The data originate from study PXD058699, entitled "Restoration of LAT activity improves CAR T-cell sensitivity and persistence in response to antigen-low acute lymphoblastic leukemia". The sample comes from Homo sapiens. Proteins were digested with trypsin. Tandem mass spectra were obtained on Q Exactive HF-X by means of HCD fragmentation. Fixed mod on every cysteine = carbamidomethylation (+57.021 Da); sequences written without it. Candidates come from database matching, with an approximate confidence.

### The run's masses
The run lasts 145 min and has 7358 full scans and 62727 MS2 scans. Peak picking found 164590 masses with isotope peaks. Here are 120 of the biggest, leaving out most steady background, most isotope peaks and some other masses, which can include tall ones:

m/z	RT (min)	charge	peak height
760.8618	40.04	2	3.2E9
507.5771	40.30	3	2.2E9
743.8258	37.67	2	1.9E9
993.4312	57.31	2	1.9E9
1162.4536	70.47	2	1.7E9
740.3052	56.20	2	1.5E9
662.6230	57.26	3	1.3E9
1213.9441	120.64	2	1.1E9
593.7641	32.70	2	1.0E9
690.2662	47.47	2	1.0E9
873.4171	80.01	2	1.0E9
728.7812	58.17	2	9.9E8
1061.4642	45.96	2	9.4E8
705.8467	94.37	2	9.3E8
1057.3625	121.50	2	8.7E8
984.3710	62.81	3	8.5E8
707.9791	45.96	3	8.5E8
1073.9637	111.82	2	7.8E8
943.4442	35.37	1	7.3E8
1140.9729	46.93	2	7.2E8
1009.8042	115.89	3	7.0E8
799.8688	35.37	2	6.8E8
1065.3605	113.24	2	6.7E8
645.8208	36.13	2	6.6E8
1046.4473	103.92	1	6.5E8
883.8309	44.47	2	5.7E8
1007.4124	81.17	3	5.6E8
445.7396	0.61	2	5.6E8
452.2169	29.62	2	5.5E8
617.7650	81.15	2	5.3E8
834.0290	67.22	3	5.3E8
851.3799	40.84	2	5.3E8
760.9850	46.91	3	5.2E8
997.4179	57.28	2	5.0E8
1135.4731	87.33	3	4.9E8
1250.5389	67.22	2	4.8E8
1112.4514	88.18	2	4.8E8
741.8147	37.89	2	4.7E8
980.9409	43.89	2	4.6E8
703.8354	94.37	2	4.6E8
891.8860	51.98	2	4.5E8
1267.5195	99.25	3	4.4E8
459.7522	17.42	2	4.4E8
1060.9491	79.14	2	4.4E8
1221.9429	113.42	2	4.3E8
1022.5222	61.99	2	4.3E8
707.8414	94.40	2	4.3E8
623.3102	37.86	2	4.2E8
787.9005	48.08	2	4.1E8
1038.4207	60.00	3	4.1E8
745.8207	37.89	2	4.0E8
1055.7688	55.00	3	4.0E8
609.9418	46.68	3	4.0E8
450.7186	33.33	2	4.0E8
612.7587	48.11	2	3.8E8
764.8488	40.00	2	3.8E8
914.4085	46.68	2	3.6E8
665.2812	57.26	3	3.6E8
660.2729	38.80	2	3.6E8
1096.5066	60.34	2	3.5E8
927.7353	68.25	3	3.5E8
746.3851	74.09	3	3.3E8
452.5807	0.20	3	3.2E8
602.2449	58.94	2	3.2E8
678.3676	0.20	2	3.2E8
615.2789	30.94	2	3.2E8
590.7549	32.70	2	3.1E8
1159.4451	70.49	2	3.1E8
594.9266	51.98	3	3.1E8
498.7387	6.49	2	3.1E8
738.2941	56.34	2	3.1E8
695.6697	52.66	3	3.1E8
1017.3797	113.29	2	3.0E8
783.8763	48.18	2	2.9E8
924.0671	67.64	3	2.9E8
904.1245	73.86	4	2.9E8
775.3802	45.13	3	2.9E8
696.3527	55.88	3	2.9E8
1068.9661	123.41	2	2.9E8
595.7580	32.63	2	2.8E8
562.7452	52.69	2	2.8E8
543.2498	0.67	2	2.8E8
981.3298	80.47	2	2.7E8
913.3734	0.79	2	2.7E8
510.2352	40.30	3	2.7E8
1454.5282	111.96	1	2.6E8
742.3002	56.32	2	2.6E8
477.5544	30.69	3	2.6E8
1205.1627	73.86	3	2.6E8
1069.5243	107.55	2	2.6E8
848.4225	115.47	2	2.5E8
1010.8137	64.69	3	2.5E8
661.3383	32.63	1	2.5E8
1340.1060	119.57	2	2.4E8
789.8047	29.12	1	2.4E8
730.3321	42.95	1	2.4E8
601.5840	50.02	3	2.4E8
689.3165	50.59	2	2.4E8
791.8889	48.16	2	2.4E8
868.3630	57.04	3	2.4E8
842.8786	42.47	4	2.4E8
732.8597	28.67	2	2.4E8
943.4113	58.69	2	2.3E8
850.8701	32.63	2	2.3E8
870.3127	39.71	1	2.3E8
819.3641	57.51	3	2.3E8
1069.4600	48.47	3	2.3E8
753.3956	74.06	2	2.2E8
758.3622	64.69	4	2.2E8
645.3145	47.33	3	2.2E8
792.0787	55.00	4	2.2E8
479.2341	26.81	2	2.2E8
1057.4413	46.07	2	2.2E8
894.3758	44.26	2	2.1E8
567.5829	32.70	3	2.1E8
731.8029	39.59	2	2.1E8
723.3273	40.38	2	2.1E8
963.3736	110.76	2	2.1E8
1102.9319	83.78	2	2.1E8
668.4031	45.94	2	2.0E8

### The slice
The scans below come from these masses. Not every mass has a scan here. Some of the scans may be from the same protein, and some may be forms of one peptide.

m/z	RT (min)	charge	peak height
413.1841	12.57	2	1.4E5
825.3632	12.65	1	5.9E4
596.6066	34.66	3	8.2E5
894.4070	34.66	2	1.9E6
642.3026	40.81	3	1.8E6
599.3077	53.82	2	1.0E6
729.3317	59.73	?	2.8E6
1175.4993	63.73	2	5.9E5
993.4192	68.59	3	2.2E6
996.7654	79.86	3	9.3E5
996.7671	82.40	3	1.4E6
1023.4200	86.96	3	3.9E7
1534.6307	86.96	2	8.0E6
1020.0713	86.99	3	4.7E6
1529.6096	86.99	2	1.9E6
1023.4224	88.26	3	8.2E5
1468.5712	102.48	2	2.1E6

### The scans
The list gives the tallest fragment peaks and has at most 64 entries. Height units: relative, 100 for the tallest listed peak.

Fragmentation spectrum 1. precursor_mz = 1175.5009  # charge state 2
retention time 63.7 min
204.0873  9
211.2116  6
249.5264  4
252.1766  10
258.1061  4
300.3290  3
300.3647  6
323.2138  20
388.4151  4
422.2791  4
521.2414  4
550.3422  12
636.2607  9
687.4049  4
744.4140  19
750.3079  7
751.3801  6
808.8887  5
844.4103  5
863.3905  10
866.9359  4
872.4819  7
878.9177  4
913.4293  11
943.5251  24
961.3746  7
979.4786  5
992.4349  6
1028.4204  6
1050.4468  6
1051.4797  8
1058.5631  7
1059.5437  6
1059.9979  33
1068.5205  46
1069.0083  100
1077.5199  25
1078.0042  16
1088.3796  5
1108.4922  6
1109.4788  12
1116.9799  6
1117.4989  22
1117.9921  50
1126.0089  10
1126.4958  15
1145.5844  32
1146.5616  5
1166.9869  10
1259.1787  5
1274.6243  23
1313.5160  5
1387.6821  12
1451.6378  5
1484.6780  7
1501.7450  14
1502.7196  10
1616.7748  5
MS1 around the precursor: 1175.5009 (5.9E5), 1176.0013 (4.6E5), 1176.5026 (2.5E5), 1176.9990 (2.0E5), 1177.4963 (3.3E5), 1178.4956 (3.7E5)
Candidate: QSLS(+79.97)S(+79.97)ADNLESDAQGHQVAAR(+6.02)
Confidence in the match: possible, 50%
Other possibilities: QS(+79.97)LSS(+79.97)ADNLESDAQGHQVAAR(+6.02) - possible, 40%; QS(+79.97)LS(+79.97)SADNLESDAQGHQVAAR(+6.02) - unlikely, 5%
Same sequence; the site is what is uncertain.
Protein: Brefeldin A-inhibited guanine nucleotide-exchange protein 2 (ARFGEF2, Q9Y6D5)
Peak annotations (first sequence): 252.1766 y(2); 323.2138 y(3); 422.2791 y(4); 550.3422 y(5); 687.4049 y(6); 744.4140 y(7); 751.3801 y(14) 2+; 808.8887 y(15) 2+; 844.4103 y(16) 2+; 872.4819 y(8); 878.9177 y(17)-H3PO4 2+; 943.5251 y(9); 1058.5631 y(10); 1126.4958 parent-H3PO4 2+; 1145.5844 y(11); 1166.9869 parent-NH3 2+; 1274.6243 y(12); 1387.6821 y(13); 1501.7450 y(14); 1616.7748 y(15)

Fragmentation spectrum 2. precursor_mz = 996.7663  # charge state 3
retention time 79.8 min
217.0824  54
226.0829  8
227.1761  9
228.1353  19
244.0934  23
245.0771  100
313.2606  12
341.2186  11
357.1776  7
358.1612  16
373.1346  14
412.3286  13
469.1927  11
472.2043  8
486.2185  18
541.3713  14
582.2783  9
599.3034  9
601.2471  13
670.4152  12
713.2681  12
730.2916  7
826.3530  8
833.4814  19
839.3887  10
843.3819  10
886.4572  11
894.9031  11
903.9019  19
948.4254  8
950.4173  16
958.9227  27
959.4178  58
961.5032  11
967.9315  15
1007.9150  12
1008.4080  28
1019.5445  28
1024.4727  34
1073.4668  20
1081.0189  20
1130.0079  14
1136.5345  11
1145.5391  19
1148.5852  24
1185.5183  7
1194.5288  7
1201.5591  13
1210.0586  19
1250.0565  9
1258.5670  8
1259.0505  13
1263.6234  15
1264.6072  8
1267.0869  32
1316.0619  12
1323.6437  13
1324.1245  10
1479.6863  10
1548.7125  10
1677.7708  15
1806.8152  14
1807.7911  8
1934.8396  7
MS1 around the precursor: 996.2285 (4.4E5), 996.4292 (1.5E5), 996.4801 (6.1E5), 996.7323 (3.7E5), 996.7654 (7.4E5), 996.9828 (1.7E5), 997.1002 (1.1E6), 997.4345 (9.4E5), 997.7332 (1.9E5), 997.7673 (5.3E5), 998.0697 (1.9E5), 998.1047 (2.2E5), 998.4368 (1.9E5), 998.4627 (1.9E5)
Candidate: DELNEELIQEES(+79.97)SEDEGEYEEVR(+6.02)K(+4.03)
Confidence in the match: probable, 90%
Other possibilities: DELNEELIQEESS(+79.97)EDEGEYEEVR(+6.02)K(+4.03) - unlikely, 5%
Same sequence; the site is what is uncertain.
Protein: Ribosome quality control complex subunit NEMF (NEMF, O60524)
Peak annotations (first sequence): 217.0824 a(2); 226.0829 int NE-H2O; 227.1761 int LI; 228.1353 int LN; 244.0934 int NE; 245.0771 b(2); 313.2606 y(2); 357.1776 int ELN; 358.1612 b(3); 373.1346 int NEE; 412.3286 y(3); 472.2043 b(4); 486.2185 int ELNE; 541.3713 y(4); 601.2471 b(5); 670.4152 y(5); 713.2681 b(6)-NH3; 730.2916 b(6); 826.3530 b(7)-NH3; 833.4814 y(6); 839.3887 y(14)-H3PO4 2+; 843.3819 b(7); 903.9019 y(15)-H3PO4 2+; 967.9315 y(16)-H3PO4 2+; 1007.9150 y(16)-H2O 2+; 1008.4080 y(16)-NH3 2+; 1019.5445 y(8); 1024.4727 y(17)-H3PO4 2+; 1073.4668 y(17) 2+; 1081.0189 y(18)-H3PO4 2+; 1130.0079 y(18) 2+; 1145.5391 y(19)-H3PO4 2+; 1148.5852 y(9); 1185.5183 y(19)-H2O 2+; 1194.5288 y(19) 2+; 1210.0586 y(20)-H3PO4 2+; 1250.0565 y(20)-H2O 2+; 1259.0505 y(20) 2+; 1263.6234 y(10); 1267.0869 y(21)-H3PO4 2+; 1316.0619 y(21) 2+; 1479.6863 y(12); 1548.7125 y(13)-H3PO4; 1677.7708 y(14)-H3PO4; 1806.8152 y(15)-H3PO4; 1934.8396 y(16)-H3PO4

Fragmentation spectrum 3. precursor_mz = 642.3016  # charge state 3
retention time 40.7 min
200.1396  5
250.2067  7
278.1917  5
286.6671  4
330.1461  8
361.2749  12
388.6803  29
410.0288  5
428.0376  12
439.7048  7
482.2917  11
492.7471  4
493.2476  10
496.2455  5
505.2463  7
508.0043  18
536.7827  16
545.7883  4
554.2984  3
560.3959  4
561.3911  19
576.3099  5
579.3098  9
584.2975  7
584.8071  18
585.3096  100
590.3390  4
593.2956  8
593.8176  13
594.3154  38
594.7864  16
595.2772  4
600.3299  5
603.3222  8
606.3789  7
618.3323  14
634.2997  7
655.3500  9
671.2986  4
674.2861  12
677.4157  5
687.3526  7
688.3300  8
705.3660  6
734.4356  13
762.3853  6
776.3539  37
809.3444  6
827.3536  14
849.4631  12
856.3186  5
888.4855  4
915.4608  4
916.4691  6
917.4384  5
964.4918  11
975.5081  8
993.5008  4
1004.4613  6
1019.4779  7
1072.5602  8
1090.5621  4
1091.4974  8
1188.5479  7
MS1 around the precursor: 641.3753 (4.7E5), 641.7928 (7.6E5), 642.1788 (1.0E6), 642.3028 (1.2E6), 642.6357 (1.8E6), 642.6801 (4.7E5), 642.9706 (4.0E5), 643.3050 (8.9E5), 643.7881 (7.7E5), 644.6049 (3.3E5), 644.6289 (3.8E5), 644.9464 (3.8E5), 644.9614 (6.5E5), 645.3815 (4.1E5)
Candidate: ER(+6.02)GSS(+79.97)LSGTDDGAQEVVK(+4.03)
Confidence in the match: possible, 45%
Other possibilities: ER(+6.02)GSSLS(+79.97)GTDDGAQEVVK(+4.03) - unlikely, 35%; ER(+6.02)GSSLSGT(+79.97)DDGAQEVVK(+4.03) - unlikely, 10%
Same sequence; the site is what is uncertain.
Protein: Brefeldin A-inhibited guanine nucleotide-exchange protein 2 (ARFGEF2, Q9Y6D5)
Peak annotations (first sequence): 250.2067 y(2); 505.2463 b(5)-H3PO4; 606.3789 y(5); 618.3323 b(6)-H3PO4; 677.4157 y(6); 705.3660 b(7)-H3PO4; 734.4356 y(7); 762.3853 b(8)-H3PO4; 849.4631 y(8); 964.4918 y(9)

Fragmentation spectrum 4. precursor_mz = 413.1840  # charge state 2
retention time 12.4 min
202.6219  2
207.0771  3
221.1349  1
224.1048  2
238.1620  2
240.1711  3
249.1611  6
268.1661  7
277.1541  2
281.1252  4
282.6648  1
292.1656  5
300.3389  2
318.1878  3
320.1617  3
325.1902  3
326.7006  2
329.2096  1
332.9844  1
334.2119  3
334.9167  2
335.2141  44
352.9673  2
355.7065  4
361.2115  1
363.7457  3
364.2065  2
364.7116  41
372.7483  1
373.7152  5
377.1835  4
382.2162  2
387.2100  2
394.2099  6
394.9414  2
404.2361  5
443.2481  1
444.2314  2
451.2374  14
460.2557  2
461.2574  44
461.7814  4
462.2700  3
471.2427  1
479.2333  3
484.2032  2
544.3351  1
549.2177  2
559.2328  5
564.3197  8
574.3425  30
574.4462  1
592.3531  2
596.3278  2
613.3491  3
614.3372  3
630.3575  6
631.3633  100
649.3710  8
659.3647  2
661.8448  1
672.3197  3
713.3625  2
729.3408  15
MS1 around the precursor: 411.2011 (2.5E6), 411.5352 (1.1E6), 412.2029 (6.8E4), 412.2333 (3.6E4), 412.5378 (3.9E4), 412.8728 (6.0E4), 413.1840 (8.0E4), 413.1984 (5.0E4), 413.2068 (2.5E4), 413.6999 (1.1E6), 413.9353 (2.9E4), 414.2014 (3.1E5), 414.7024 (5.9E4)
Candidate: YLS(+79.97)GSGR(+6.02)
Confidence in the match: probable, 90%
Protein: Brefeldin A-inhibited guanine nucleotide-exchange protein 2 (ARFGEF2, Q9Y6D5)
Peak annotations: 221.1349 y(2)-NH3; 238.1620 y(2); 249.1611 a(2); 277.1541 b(2); 282.6648 y(6)-H3PO4 2+; 325.1902 y(3); 364.2065 y(4)-H2O; 382.2162 y(4); 451.2374 y(5)-H3PO4; 549.2177 y(5); 564.3197 y(6)-H3PO4

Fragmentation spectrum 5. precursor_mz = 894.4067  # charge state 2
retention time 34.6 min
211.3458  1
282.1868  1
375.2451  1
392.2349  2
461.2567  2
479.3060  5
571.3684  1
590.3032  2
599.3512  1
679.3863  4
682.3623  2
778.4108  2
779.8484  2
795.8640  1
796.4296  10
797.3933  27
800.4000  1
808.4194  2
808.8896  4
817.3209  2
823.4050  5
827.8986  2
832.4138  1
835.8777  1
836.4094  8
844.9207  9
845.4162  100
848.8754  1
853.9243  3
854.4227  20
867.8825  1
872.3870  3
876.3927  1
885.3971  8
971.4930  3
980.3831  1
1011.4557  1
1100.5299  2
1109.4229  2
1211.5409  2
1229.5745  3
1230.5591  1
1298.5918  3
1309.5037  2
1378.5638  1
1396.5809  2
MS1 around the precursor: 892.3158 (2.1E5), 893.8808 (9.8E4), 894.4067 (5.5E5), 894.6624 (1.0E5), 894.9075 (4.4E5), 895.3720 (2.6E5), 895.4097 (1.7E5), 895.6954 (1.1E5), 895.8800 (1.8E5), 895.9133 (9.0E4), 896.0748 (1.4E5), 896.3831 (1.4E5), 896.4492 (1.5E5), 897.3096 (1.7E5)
Candidate: TQR(+6.02)S(+79.97)EEYEAEGQLR(+6.02)
Confidence in the match: confident, 99%
Protein: Ninein (NIN, Q8N4C6)
Peak annotations: 392.2349 b(3); 461.2567 b(4)-H3PO4; 479.3060 y(4); 590.3032 b(5)-H3PO4; 679.3863 y(6); 779.8484 y(12) 2+; 808.4194 y(7); 817.3209 b(6); 845.4162 parent-H3PO4 2+; 885.3971 parent-H2O 2+; 971.4930 y(8); 980.3831 b(7); 1011.4557 b(8)-H3PO4; 1100.5299 y(9); 1109.4229 b(8); 1211.5409 b(10)-H3PO4; 1229.5745 y(10); 1298.5918 y(11)-H3PO4; 1309.5037 b(10); 1378.5638 y(11)-H2O; 1396.5809 y(11)

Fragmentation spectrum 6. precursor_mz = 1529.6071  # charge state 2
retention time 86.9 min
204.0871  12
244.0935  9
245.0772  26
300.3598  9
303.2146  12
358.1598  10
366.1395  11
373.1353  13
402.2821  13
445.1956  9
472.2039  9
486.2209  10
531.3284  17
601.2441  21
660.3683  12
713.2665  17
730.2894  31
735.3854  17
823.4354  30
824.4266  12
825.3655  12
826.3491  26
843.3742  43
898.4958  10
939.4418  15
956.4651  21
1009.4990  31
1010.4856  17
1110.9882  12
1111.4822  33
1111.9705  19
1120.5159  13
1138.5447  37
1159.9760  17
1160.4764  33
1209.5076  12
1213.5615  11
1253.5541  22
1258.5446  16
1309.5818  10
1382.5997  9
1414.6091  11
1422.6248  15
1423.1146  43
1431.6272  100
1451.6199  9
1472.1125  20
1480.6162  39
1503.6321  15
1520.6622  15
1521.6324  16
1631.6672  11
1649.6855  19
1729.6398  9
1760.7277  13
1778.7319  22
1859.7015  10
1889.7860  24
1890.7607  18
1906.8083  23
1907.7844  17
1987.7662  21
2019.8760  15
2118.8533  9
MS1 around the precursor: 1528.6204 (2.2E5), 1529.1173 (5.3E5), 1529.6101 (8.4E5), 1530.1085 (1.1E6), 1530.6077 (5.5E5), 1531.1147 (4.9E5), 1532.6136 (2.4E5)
Compared with scan 2, this peptide measures about 69.92 Da heavier. Recurring here: scan 2's b(2), b(3), b(4), b(5), b(6) and b(7).
Candidate: DELNEELIQEES(+79.97)S(+79.97)EDEGEYEEVRK
Confidence in the match: confident, 99%
Protein: Ribosome quality control complex subunit NEMF (NEMF, O60524)
Peak annotations: 244.0935 int NE; 245.0772 b(2); 303.2146 y(2); 358.1598 b(3); 373.1353 int NEE; 402.2821 y(3); 472.2039 b(4); 486.2209 int ELNE; 531.3284 y(4); 601.2441 b(5); 660.3683 y(5); 713.2665 b(6)-NH3; 730.2894 b(6); 823.4354 y(6); 825.3655 b(7)-H2O; 826.3491 b(7)-NH3; 843.3742 b(7); 939.4418 b(8)-NH3; 956.4651 b(8); 1009.4990 y(8); 1120.5159 y(9)-H2O; 1138.5447 y(9); 1213.5615 b(10); 1253.5541 y(10); 1382.5997 y(11); 1423.1146 y(23)-H3PO4 2+; 1451.6199 y(12)-H3PO4; 1472.1125 y(23) 2+; 1480.6162 parent-H3PO4 2+

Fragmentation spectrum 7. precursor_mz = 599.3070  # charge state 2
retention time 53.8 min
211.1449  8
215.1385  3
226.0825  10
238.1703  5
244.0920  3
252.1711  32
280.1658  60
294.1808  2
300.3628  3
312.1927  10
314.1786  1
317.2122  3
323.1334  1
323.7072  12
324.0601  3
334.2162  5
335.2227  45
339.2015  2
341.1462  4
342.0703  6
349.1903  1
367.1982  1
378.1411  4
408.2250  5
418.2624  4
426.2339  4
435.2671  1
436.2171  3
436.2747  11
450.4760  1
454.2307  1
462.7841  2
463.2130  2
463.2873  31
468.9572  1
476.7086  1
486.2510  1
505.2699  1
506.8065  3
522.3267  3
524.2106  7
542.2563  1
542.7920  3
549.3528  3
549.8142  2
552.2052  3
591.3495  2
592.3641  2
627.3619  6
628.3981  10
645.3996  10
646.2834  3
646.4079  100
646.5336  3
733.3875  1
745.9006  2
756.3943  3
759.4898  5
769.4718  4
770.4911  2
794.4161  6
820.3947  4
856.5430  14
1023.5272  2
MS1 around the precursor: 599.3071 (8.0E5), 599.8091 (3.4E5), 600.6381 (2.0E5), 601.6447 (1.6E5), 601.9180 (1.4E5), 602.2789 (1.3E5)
Candidate: SSS(+79.97)PIPLTPSK(+4.03)
Confidence in the match: confident, 98%
Protein: MSL complex subunit 3 (MSL3, Q8N5Y2)
Peak annotations: 211.1449 int PI; 215.1385 int LT; 238.1703 y(2); 244.0920 b(3)-H3PO4; 294.1808 int PLT-H2O; 312.1927 int PLT; 317.2122 y(3)-H2O; 323.7072 y(6) 2+; 324.0601 b(3)-H2O; 335.2227 y(3); 341.1462 b(4)-H3PO4; 342.0703 b(3); 378.1411 int S(+79.97)PI; 418.2624 y(4)-H2O; 436.2747 y(4); 454.2307 b(5)-H3PO4; 463.2873 y(9)-H3PO4 2+; 506.8065 y(10)-H3PO4 2+; 522.3267 int PIPLT; 524.2106 a(5); 549.3528 y(5); 552.2052 b(5); 628.3981 y(6)-H2O; 646.4079 y(6); 759.4898 y(7); 856.5430 y(8)

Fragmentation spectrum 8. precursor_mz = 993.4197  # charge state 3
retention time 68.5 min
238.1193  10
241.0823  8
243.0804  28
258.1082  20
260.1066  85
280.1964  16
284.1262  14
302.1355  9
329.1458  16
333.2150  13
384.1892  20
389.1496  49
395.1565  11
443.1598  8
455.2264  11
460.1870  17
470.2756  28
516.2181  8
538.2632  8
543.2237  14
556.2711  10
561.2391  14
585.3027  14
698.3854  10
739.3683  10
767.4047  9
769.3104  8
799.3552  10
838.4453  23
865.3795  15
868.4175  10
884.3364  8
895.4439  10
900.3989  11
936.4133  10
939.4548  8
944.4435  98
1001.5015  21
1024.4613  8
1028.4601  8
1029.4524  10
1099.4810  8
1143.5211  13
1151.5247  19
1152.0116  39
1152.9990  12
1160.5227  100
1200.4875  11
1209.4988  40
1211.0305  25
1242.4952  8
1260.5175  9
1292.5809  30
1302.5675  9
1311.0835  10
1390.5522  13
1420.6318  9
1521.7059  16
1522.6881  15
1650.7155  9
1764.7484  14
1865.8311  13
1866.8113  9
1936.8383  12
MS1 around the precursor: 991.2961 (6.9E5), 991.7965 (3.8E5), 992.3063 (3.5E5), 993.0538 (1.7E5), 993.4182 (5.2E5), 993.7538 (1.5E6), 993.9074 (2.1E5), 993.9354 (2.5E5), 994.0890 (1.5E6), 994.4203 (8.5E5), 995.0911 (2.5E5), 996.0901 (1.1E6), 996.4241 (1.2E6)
Candidate: MQEATPSAQATNETQMCYAS(+79.97)LDHSVK
Confidence in the match: confident, 99%
Protein: T-cell receptor-associated transmembrane adapter 1 (TRAT1, Q6PIZ9)
Peak annotations: 243.0804 b(2)-NH3; 258.1082 int QE; 260.1066 b(2); 284.1262 int EAT-H2O; 302.1355 int EAT; 329.1458 int QEA; 333.2150 y(3); 384.1892 int PSAQ; 389.1496 b(3); 443.1598 b(4)-NH3; 455.2264 int PSAQA; 460.1870 b(4); 470.2756 y(4); 543.2237 b(5)-H2O; 556.2711 int PSAQAT; 561.2391 b(5); 585.3027 y(5); 698.3854 y(6); 767.4047 y(7)-H3PO4; 838.4453 y(8)-H3PO4; 865.3795 y(7); 936.4133 y(8); 1001.5015 y(9)-H3PO4; 1099.4810 y(9); 1160.5227 y(21)-H3PO4 2+; 1200.4875 y(21)-H2O 2+; 1209.4988 y(21) 2+; 1211.0305 y(22)-H3PO4 2+; 1242.4952 y(10)-NH3; 1292.5809 y(11)-H3PO4; 1311.0835 y(24)-H3PO4 2+; 1390.5522 y(11); 1420.6318 y(12)-H3PO4; 1521.7059 y(13)-H3PO4; 1650.7155 y(14)-H3PO4; 1764.7484 y(15)-H3PO4; 1865.8311 y(16)-H3PO4; 1936.8383 y(17)-H3PO4

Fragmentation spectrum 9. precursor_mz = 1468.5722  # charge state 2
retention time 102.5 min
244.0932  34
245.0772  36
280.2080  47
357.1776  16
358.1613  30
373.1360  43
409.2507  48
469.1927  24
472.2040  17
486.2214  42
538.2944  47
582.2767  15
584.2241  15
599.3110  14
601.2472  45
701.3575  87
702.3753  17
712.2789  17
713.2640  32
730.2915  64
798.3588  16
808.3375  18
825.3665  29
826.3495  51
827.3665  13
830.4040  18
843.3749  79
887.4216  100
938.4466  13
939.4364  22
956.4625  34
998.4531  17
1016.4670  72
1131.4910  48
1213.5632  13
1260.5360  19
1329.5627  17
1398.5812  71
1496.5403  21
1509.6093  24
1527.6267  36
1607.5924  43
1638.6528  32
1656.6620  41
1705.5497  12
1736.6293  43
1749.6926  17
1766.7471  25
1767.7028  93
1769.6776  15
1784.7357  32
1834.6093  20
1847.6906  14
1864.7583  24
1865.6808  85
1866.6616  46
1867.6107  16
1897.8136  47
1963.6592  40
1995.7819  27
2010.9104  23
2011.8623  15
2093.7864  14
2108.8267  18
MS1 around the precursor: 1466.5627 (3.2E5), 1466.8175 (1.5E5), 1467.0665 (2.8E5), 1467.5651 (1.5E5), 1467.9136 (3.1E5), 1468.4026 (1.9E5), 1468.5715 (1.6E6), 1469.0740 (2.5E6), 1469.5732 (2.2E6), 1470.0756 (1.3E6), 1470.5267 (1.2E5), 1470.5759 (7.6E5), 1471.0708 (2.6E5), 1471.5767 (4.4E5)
Compared with scan 2, this peptide measures about 52.15 Da lighter. Shared peaks include that scan's b(2), b(3), b(4), b(5), b(6) and b(7).
Candidate: DELNEELIQEES(+79.97)S(+79.97)EDEGEYEEVR(+6.02)
Confidence in the match: confident, 99%
Protein: Ribosome quality control complex subunit NEMF (NEMF, O60524)
Peak annotations: 244.0932 int NE; 245.0772 b(2); 280.2080 y(2); 357.1776 int ELN; 358.1613 b(3); 373.1360 int NEE; 409.2507 y(3); 472.2040 b(4); 486.2214 int ELNE; 538.2944 y(4); 584.2241 b(5)-NH3; 601.2472 b(5); 701.3575 y(5); 712.2789 b(6)-H2O; 713.2640 b(6)-NH3; 730.2915 b(6); 825.3665 b(7)-H2O; 826.3495 b(7)-NH3; 830.4040 y(6); 843.3749 b(7); 887.4216 y(7); 938.4466 b(8)-H2O; 939.4364 b(8)-NH3; 956.4625 b(8); 998.4531 y(8)-H2O; 1016.4670 y(8); 1131.4910 y(9); 1213.5632 b(10); 1260.5360 y(10); 1329.5627 y(11)-H3PO4; 1509.6093 b(12); 1705.5497 y(13)-H2O; 1834.6093 y(14)-H2O; 1963.6592 y(15)-NH3; 1995.7819 y(16)-H3PO4

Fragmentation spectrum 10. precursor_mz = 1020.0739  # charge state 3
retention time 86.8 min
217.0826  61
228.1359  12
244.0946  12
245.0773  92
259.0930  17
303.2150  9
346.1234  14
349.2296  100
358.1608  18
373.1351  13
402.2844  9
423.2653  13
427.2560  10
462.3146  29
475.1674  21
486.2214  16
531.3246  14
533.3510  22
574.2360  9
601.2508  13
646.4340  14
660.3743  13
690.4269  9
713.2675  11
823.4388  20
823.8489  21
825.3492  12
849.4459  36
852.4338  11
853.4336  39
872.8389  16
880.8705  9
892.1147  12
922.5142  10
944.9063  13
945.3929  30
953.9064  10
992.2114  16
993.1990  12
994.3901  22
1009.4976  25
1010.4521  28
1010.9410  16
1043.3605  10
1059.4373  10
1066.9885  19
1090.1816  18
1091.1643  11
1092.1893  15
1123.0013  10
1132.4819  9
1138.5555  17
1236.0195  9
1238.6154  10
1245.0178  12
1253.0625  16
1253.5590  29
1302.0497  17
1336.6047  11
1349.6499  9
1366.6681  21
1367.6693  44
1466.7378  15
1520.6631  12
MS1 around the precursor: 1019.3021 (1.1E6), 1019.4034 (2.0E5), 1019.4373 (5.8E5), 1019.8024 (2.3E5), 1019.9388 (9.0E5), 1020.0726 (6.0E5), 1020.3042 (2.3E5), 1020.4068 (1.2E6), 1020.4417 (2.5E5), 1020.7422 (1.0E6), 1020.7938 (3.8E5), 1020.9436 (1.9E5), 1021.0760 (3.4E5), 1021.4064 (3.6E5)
The same neutral mass as scan 6, in a different charge state and at about the same time. The peaks in common include that scan's y(2), y(3), y(4), y(5), y(6), y(8), y(9) and y(10).
Candidate: DELNEELIQEES(+79.97)S(+79.97)EDEGEYEEVRK
Confidence in the match: confident, 99%
Protein: Ribosome quality control complex subunit NEMF (NEMF, O60524)
Peak annotations: 217.0826 a(2); 245.0773 b(2); 303.2150 y(2); 358.1608 b(3); 373.1351 int NEE; 402.2844 y(3); 486.2214 int ELNE; 531.3246 y(4); 601.2508 b(5); 660.3743 y(5); 713.2675 b(6)-NH3; 823.4388 y(6); 825.3492 b(7)-H2O; 1009.4976 y(8); 1043.3605 y(16)-NH3 2+; 1059.4373 y(17)-H3PO4 2+; 1138.5555 y(9); 1245.0178 y(20)-H3PO4 2+; 1253.5590 y(10); 1302.0497 y(21)-H3PO4 2+

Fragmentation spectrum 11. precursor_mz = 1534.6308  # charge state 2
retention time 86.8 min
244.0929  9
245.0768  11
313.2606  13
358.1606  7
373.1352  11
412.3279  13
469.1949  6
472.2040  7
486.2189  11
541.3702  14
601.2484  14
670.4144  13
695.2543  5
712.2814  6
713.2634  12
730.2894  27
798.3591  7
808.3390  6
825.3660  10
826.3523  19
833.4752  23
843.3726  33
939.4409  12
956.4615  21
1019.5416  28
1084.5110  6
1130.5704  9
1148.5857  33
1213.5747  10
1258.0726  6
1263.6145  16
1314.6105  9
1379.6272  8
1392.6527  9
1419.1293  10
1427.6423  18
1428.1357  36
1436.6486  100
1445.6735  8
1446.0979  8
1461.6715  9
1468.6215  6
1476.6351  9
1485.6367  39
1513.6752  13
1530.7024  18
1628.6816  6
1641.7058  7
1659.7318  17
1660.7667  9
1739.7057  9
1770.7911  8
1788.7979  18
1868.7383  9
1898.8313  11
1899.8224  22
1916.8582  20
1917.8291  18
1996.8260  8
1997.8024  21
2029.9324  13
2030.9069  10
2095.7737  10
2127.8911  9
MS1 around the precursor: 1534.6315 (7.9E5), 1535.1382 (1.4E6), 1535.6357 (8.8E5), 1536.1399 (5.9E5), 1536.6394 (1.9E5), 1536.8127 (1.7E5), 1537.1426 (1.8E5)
Compared with scan 2, this peptide measures about 79.97 Da heavier. Shared peaks include that scan's y(2), y(3), y(4), y(5), y(6), y(8), y(9) and y(10).
Candidate: DELNEELIQEES(+79.97)S(+79.97)EDEGEYEEVR(+6.02)K(+4.03)
Confidence in the match: confident, 99%
Protein: Ribosome quality control complex subunit NEMF (NEMF, O60524)
Peak annotations: 244.0929 int NE; 245.0768 b(2); 313.2606 y(2); 358.1606 b(3); 373.1352 int NEE; 412.3279 y(3); 472.2040 b(4); 486.2189 int ELNE; 541.3702 y(4); 601.2484 b(5); 670.4144 y(5); 712.2814 b(6)-H2O; 713.2634 b(6)-NH3; 730.2894 b(6); 825.3660 b(7)-H2O; 826.3523 b(7)-NH3; 833.4752 y(6); 843.3726 b(7); 939.4409 b(8)-NH3; 956.4615 b(8); 1019.5416 y(8); 1084.5110 b(9); 1130.5704 y(9)-H2O; 1148.5857 y(9); 1263.6145 y(10); 1392.6527 y(11); 1428.1357 y(23)-H3PO4 2+; 1461.6715 y(12)-H3PO4; 1485.6367 parent-H3PO4 2+; 1628.6816 y(13)-H3PO4; 2095.7737 y(16)-NH3; 2127.8911 y(17)-H3PO4

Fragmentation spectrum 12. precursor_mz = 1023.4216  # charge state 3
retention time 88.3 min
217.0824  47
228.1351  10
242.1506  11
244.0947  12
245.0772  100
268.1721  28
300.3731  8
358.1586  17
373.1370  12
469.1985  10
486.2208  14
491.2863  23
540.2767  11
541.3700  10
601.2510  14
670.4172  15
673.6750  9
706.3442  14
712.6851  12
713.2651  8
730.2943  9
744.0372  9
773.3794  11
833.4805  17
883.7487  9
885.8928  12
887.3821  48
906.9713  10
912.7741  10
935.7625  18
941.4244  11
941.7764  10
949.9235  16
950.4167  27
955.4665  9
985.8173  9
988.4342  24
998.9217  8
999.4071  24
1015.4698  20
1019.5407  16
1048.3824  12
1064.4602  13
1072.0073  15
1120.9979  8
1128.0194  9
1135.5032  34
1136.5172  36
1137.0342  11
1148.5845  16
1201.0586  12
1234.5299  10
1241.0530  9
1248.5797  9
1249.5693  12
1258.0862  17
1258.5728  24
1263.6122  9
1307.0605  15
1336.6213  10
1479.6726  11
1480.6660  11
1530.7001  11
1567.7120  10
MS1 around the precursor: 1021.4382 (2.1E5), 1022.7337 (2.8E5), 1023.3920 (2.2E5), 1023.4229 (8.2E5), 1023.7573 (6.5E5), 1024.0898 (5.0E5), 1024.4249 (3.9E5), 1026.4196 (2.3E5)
Same neutral mass as scan 11, in a different charge state. The peaks in common include scan 11's b(5), b(6), y(4), y(5), y(6), y(8), y(9) and y(10).
Candidate: DELNEELIQEES(+79.97)S(+79.97)EDEGEYEEVR(+6.02)K(+4.03)
Confidence in the match: probable, 90%
Protein: Ribosome quality control complex subunit NEMF (NEMF, O60524)
Peak annotations: 217.0824 a(2); 245.0772 b(2); 358.1586 b(3); 373.1370 int NEE; 486.2208 int ELNE; 541.3700 y(4); 601.2510 b(5); 670.4172 y(5); 713.2651 b(6)-NH3; 730.2943 b(6); 833.4805 y(6); 1019.5407 y(8); 1048.3824 y(16)-NH3 2+; 1064.4602 y(17)-H3PO4 2+; 1120.9979 y(18)-H3PO4 2+; 1148.5845 y(9); 1234.5299 y(19) 2+; 1263.6122 y(10); 1307.0605 y(21)-H3PO4 2+

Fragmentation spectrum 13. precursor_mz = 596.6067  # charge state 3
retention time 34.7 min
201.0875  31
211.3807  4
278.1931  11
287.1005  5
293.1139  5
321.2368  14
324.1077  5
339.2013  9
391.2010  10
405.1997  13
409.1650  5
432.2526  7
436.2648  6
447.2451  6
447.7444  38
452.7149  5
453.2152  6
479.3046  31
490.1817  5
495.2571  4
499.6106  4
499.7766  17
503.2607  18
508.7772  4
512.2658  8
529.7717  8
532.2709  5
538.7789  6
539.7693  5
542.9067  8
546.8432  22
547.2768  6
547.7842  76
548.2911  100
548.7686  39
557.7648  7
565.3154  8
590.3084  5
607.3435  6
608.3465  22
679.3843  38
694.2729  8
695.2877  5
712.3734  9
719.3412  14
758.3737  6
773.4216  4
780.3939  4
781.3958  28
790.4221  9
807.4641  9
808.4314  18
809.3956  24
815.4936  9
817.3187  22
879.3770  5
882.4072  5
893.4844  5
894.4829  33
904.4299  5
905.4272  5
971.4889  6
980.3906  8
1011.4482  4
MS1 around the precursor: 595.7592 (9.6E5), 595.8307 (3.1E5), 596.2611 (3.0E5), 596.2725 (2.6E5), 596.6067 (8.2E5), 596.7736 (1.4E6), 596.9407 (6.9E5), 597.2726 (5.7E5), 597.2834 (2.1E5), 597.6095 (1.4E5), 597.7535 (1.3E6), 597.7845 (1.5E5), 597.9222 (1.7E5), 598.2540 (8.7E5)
Same neutral mass as scan 5, in a different charge state and at about the same time. Recurring here: scan 5's b(6), b(7), y(4), y(6), y(7) and y(8).
Candidate: TQR(+6.02)S(+79.97)EEYEAEGQLR(+6.02)
Confidence in the match: possible, 60%
Other possibilities: T(+79.97)QR(+6.02)SEEYEAEGQLR(+6.02) - unlikely, 25%
Same sequence; the site is what is uncertain.
Protein: Ninein (NIN, Q8N4C6)
Peak annotations (first sequence): 409.1650 b(6) 2+; 479.3046 y(4); 590.3084 b(5)-H3PO4; 608.3465 y(5); 679.3843 y(6); 719.3412 b(6)-H3PO4; 790.4221 y(7)-H2O; 808.4314 y(7); 817.3187 b(6); 882.4072 b(7)-H3PO4; 971.4889 y(8); 980.3906 b(7); 1011.4482 b(8)-H3PO4

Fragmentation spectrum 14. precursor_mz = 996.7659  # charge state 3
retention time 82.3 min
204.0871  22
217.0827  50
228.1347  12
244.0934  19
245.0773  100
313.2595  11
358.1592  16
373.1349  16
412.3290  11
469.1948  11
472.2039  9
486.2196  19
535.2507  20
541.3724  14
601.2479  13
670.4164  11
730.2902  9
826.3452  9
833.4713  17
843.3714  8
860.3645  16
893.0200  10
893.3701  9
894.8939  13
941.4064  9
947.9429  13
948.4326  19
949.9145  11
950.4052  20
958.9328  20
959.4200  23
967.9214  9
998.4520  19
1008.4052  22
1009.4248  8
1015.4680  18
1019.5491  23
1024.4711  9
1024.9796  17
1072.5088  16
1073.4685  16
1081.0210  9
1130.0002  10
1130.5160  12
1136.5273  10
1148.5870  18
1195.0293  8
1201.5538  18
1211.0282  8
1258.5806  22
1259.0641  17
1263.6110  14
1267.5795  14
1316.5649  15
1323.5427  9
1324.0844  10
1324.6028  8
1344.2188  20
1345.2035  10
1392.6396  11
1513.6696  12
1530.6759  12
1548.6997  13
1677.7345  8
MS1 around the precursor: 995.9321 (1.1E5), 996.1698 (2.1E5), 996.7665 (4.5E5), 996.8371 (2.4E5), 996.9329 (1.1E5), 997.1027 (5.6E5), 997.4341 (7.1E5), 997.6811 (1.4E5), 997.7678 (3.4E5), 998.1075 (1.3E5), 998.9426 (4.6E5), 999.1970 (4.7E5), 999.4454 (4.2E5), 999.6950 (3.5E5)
Same precursor as scan 2, but 2 min later. A modification may sit on another residue here, which would move the fragments between the two sites. The peaks in common include scan 2's y(5), y(6), y(8), y(9), y(10), y(17) 2+, y(18) 2+ and y(20) 2+.
Candidate: DELNEELIQEESS(+79.97)EDEGEYEEVR(+6.02)K(+4.03)
Confidence in the match: possible, 60%
Other possibilities: DELNEELIQEES(+79.97)SEDEGEYEEVR(+6.02)K(+4.03) - unlikely, 35%
Same sequence; the site is what is uncertain.
Protein: Ribosome quality control complex subunit NEMF (NEMF, O60524)
Peak annotations (first sequence): 217.0827 a(2); 228.1347 int LN; 244.0934 int NE; 245.0773 b(2); 313.2595 y(2); 358.1592 b(3); 373.1349 int NEE; 412.3290 y(3); 472.2039 b(4); 486.2196 int ELNE; 541.3724 y(4); 601.2479 b(5); 670.4164 y(5); 730.2902 b(6); 826.3452 b(7)-NH3; 833.4713 y(6); 843.3714 b(7); 967.9214 y(16)-H3PO4 2+; 1008.4052 y(16)-NH3 2+; 1019.5491 y(8); 1024.4711 y(17)-H3PO4 2+; 1024.9796 y(17)-H3PO4 2+ 13C; 1073.4685 y(17) 2+; 1081.0210 y(18)-H3PO4 2+; 1130.0002 y(18) 2+; 1148.5870 y(9); 1259.0641 y(20) 2+; 1263.6110 y(10); 1324.6028 b(11)-H2O; 1392.6396 y(11); 1548.6997 y(13)-H3PO4; 1677.7345 y(14)-H3PO4

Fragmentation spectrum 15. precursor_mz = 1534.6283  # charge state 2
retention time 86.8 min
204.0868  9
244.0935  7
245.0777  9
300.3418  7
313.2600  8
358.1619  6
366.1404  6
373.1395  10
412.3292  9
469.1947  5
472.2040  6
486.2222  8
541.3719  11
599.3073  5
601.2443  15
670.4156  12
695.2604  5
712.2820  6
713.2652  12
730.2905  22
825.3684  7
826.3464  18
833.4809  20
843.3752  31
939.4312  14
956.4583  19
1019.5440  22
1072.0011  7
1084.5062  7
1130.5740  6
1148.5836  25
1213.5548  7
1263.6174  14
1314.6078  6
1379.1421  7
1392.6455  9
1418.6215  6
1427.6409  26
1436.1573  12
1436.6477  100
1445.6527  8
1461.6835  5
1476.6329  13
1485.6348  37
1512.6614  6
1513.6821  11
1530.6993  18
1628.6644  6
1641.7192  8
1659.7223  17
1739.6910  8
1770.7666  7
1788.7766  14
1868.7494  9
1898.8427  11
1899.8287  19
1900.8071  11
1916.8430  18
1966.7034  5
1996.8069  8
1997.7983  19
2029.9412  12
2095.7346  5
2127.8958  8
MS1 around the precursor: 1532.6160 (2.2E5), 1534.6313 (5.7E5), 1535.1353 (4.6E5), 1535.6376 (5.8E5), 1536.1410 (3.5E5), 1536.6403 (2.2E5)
Same neutral mass as scan 12, at another charge. Shared peaks include that scan's b(5), b(6), y(4), y(5), y(6), y(8), y(9) and y(10).
Candidate: DELNEELIQEES(+79.97)S(+79.97)EDEGEYEEVR(+6.02)K(+4.03)
Confidence in the match: confident, 99%
Protein: Ribosome quality control complex subunit NEMF (NEMF, O60524)
Peak annotations: 244.0935 int NE; 245.0777 b(2); 313.2600 y(2); 358.1619 b(3); 373.1395 int NEE; 412.3292 y(3); 472.2040 b(4); 486.2222 int ELNE; 541.3719 y(4); 601.2443 b(5); 670.4156 y(5); 712.2820 b(6)-H2O; 713.2652 b(6)-NH3; 730.2905 b(6); 825.3684 b(7)-H2O; 826.3464 b(7)-NH3; 833.4809 y(6); 843.3752 b(7); 939.4312 b(8)-NH3; 956.4583 b(8); 1019.5440 y(8); 1130.5740 y(9)-H2O; 1148.5836 y(9); 1213.5548 b(10); 1263.6174 y(10); 1392.6455 y(11); 1461.6835 y(12)-H3PO4; 1485.6348 parent-H3PO4 2+; 1628.6644 y(13)-H3PO4; 2127.8958 y(17)-H3PO4

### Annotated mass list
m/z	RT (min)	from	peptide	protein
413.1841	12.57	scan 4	YLS(+79.97)GSGR(+6.02)	ARFGEF2
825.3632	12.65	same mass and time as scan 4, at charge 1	YLS(+79.97)GSGR(+6.02)	ARFGEF2
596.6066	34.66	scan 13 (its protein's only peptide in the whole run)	TQR(+6.02)S(+79.97)EEYEAEGQLR(+6.02) (site uncertain)	NIN (rests on one peptide)
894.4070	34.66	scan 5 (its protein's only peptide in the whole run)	TQR(+6.02)S(+79.97)EEYEAEGQLR(+6.02)	NIN (rests on one peptide)
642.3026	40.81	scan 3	ER(+6.02)GSS(+79.97)LSGTDDGAQEVVK(+4.03) (site uncertain)	ARFGEF2
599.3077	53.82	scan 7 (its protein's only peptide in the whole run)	SSS(+79.97)PIPLTPSK(+4.03)	MSL3 (rests on one peptide)
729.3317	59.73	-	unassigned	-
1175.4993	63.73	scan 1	QSLS(+79.97)S(+79.97)ADNLESDAQGHQVAAR(+6.02) (site uncertain)	ARFGEF2
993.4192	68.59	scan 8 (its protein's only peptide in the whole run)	MQEATPSAQATNETQMCYAS(+79.97)LDHSVK	TRAT1 (rests on one peptide)
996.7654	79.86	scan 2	DELNEELIQEES(+79.97)SEDEGEYEEVR(+6.02)K(+4.03) (site uncertain)	NEMF
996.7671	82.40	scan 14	DELNEELIQEESS(+79.97)EDEGEYEEVR(+6.02)K(+4.03) (site uncertain)	NEMF
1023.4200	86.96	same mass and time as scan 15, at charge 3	DELNEELIQEES(+79.97)S(+79.97)EDEGEYEEVR(+6.02)K(+4.03)	NEMF
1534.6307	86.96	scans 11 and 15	DELNEELIQEES(+79.97)S(+79.97)EDEGEYEEVR(+6.02)K(+4.03)	NEMF
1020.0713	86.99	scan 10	DELNEELIQEES(+79.97)S(+79.97)EDEGEYEEVRK	NEMF
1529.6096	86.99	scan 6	DELNEELIQEES(+79.97)S(+79.97)EDEGEYEEVRK	NEMF
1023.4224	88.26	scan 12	DELNEELIQEES(+79.97)S(+79.97)EDEGEYEEVR(+6.02)K(+4.03)	NEMF
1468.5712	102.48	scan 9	DELNEELIQEES(+79.97)S(+79.97)EDEGEYEEVR(+6.02)	NEMF

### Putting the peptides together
- Scans 1, 3 and 4: 3 peptides of Brefeldin A-inhibited guanine nucleotide-exchange protein 2 (ARFGEF2, Q9Y6D5). These scans cover residues 273-290, 345-365 and 1013-1019 of its 1785 residues.
- Scans 2, 6, 9, 10, 11, 12, 14 and 15: 2 peptides of Ribosome quality control complex subunit NEMF (NEMF, O60524). These scans cover residues 736-759 of its 1076 residues.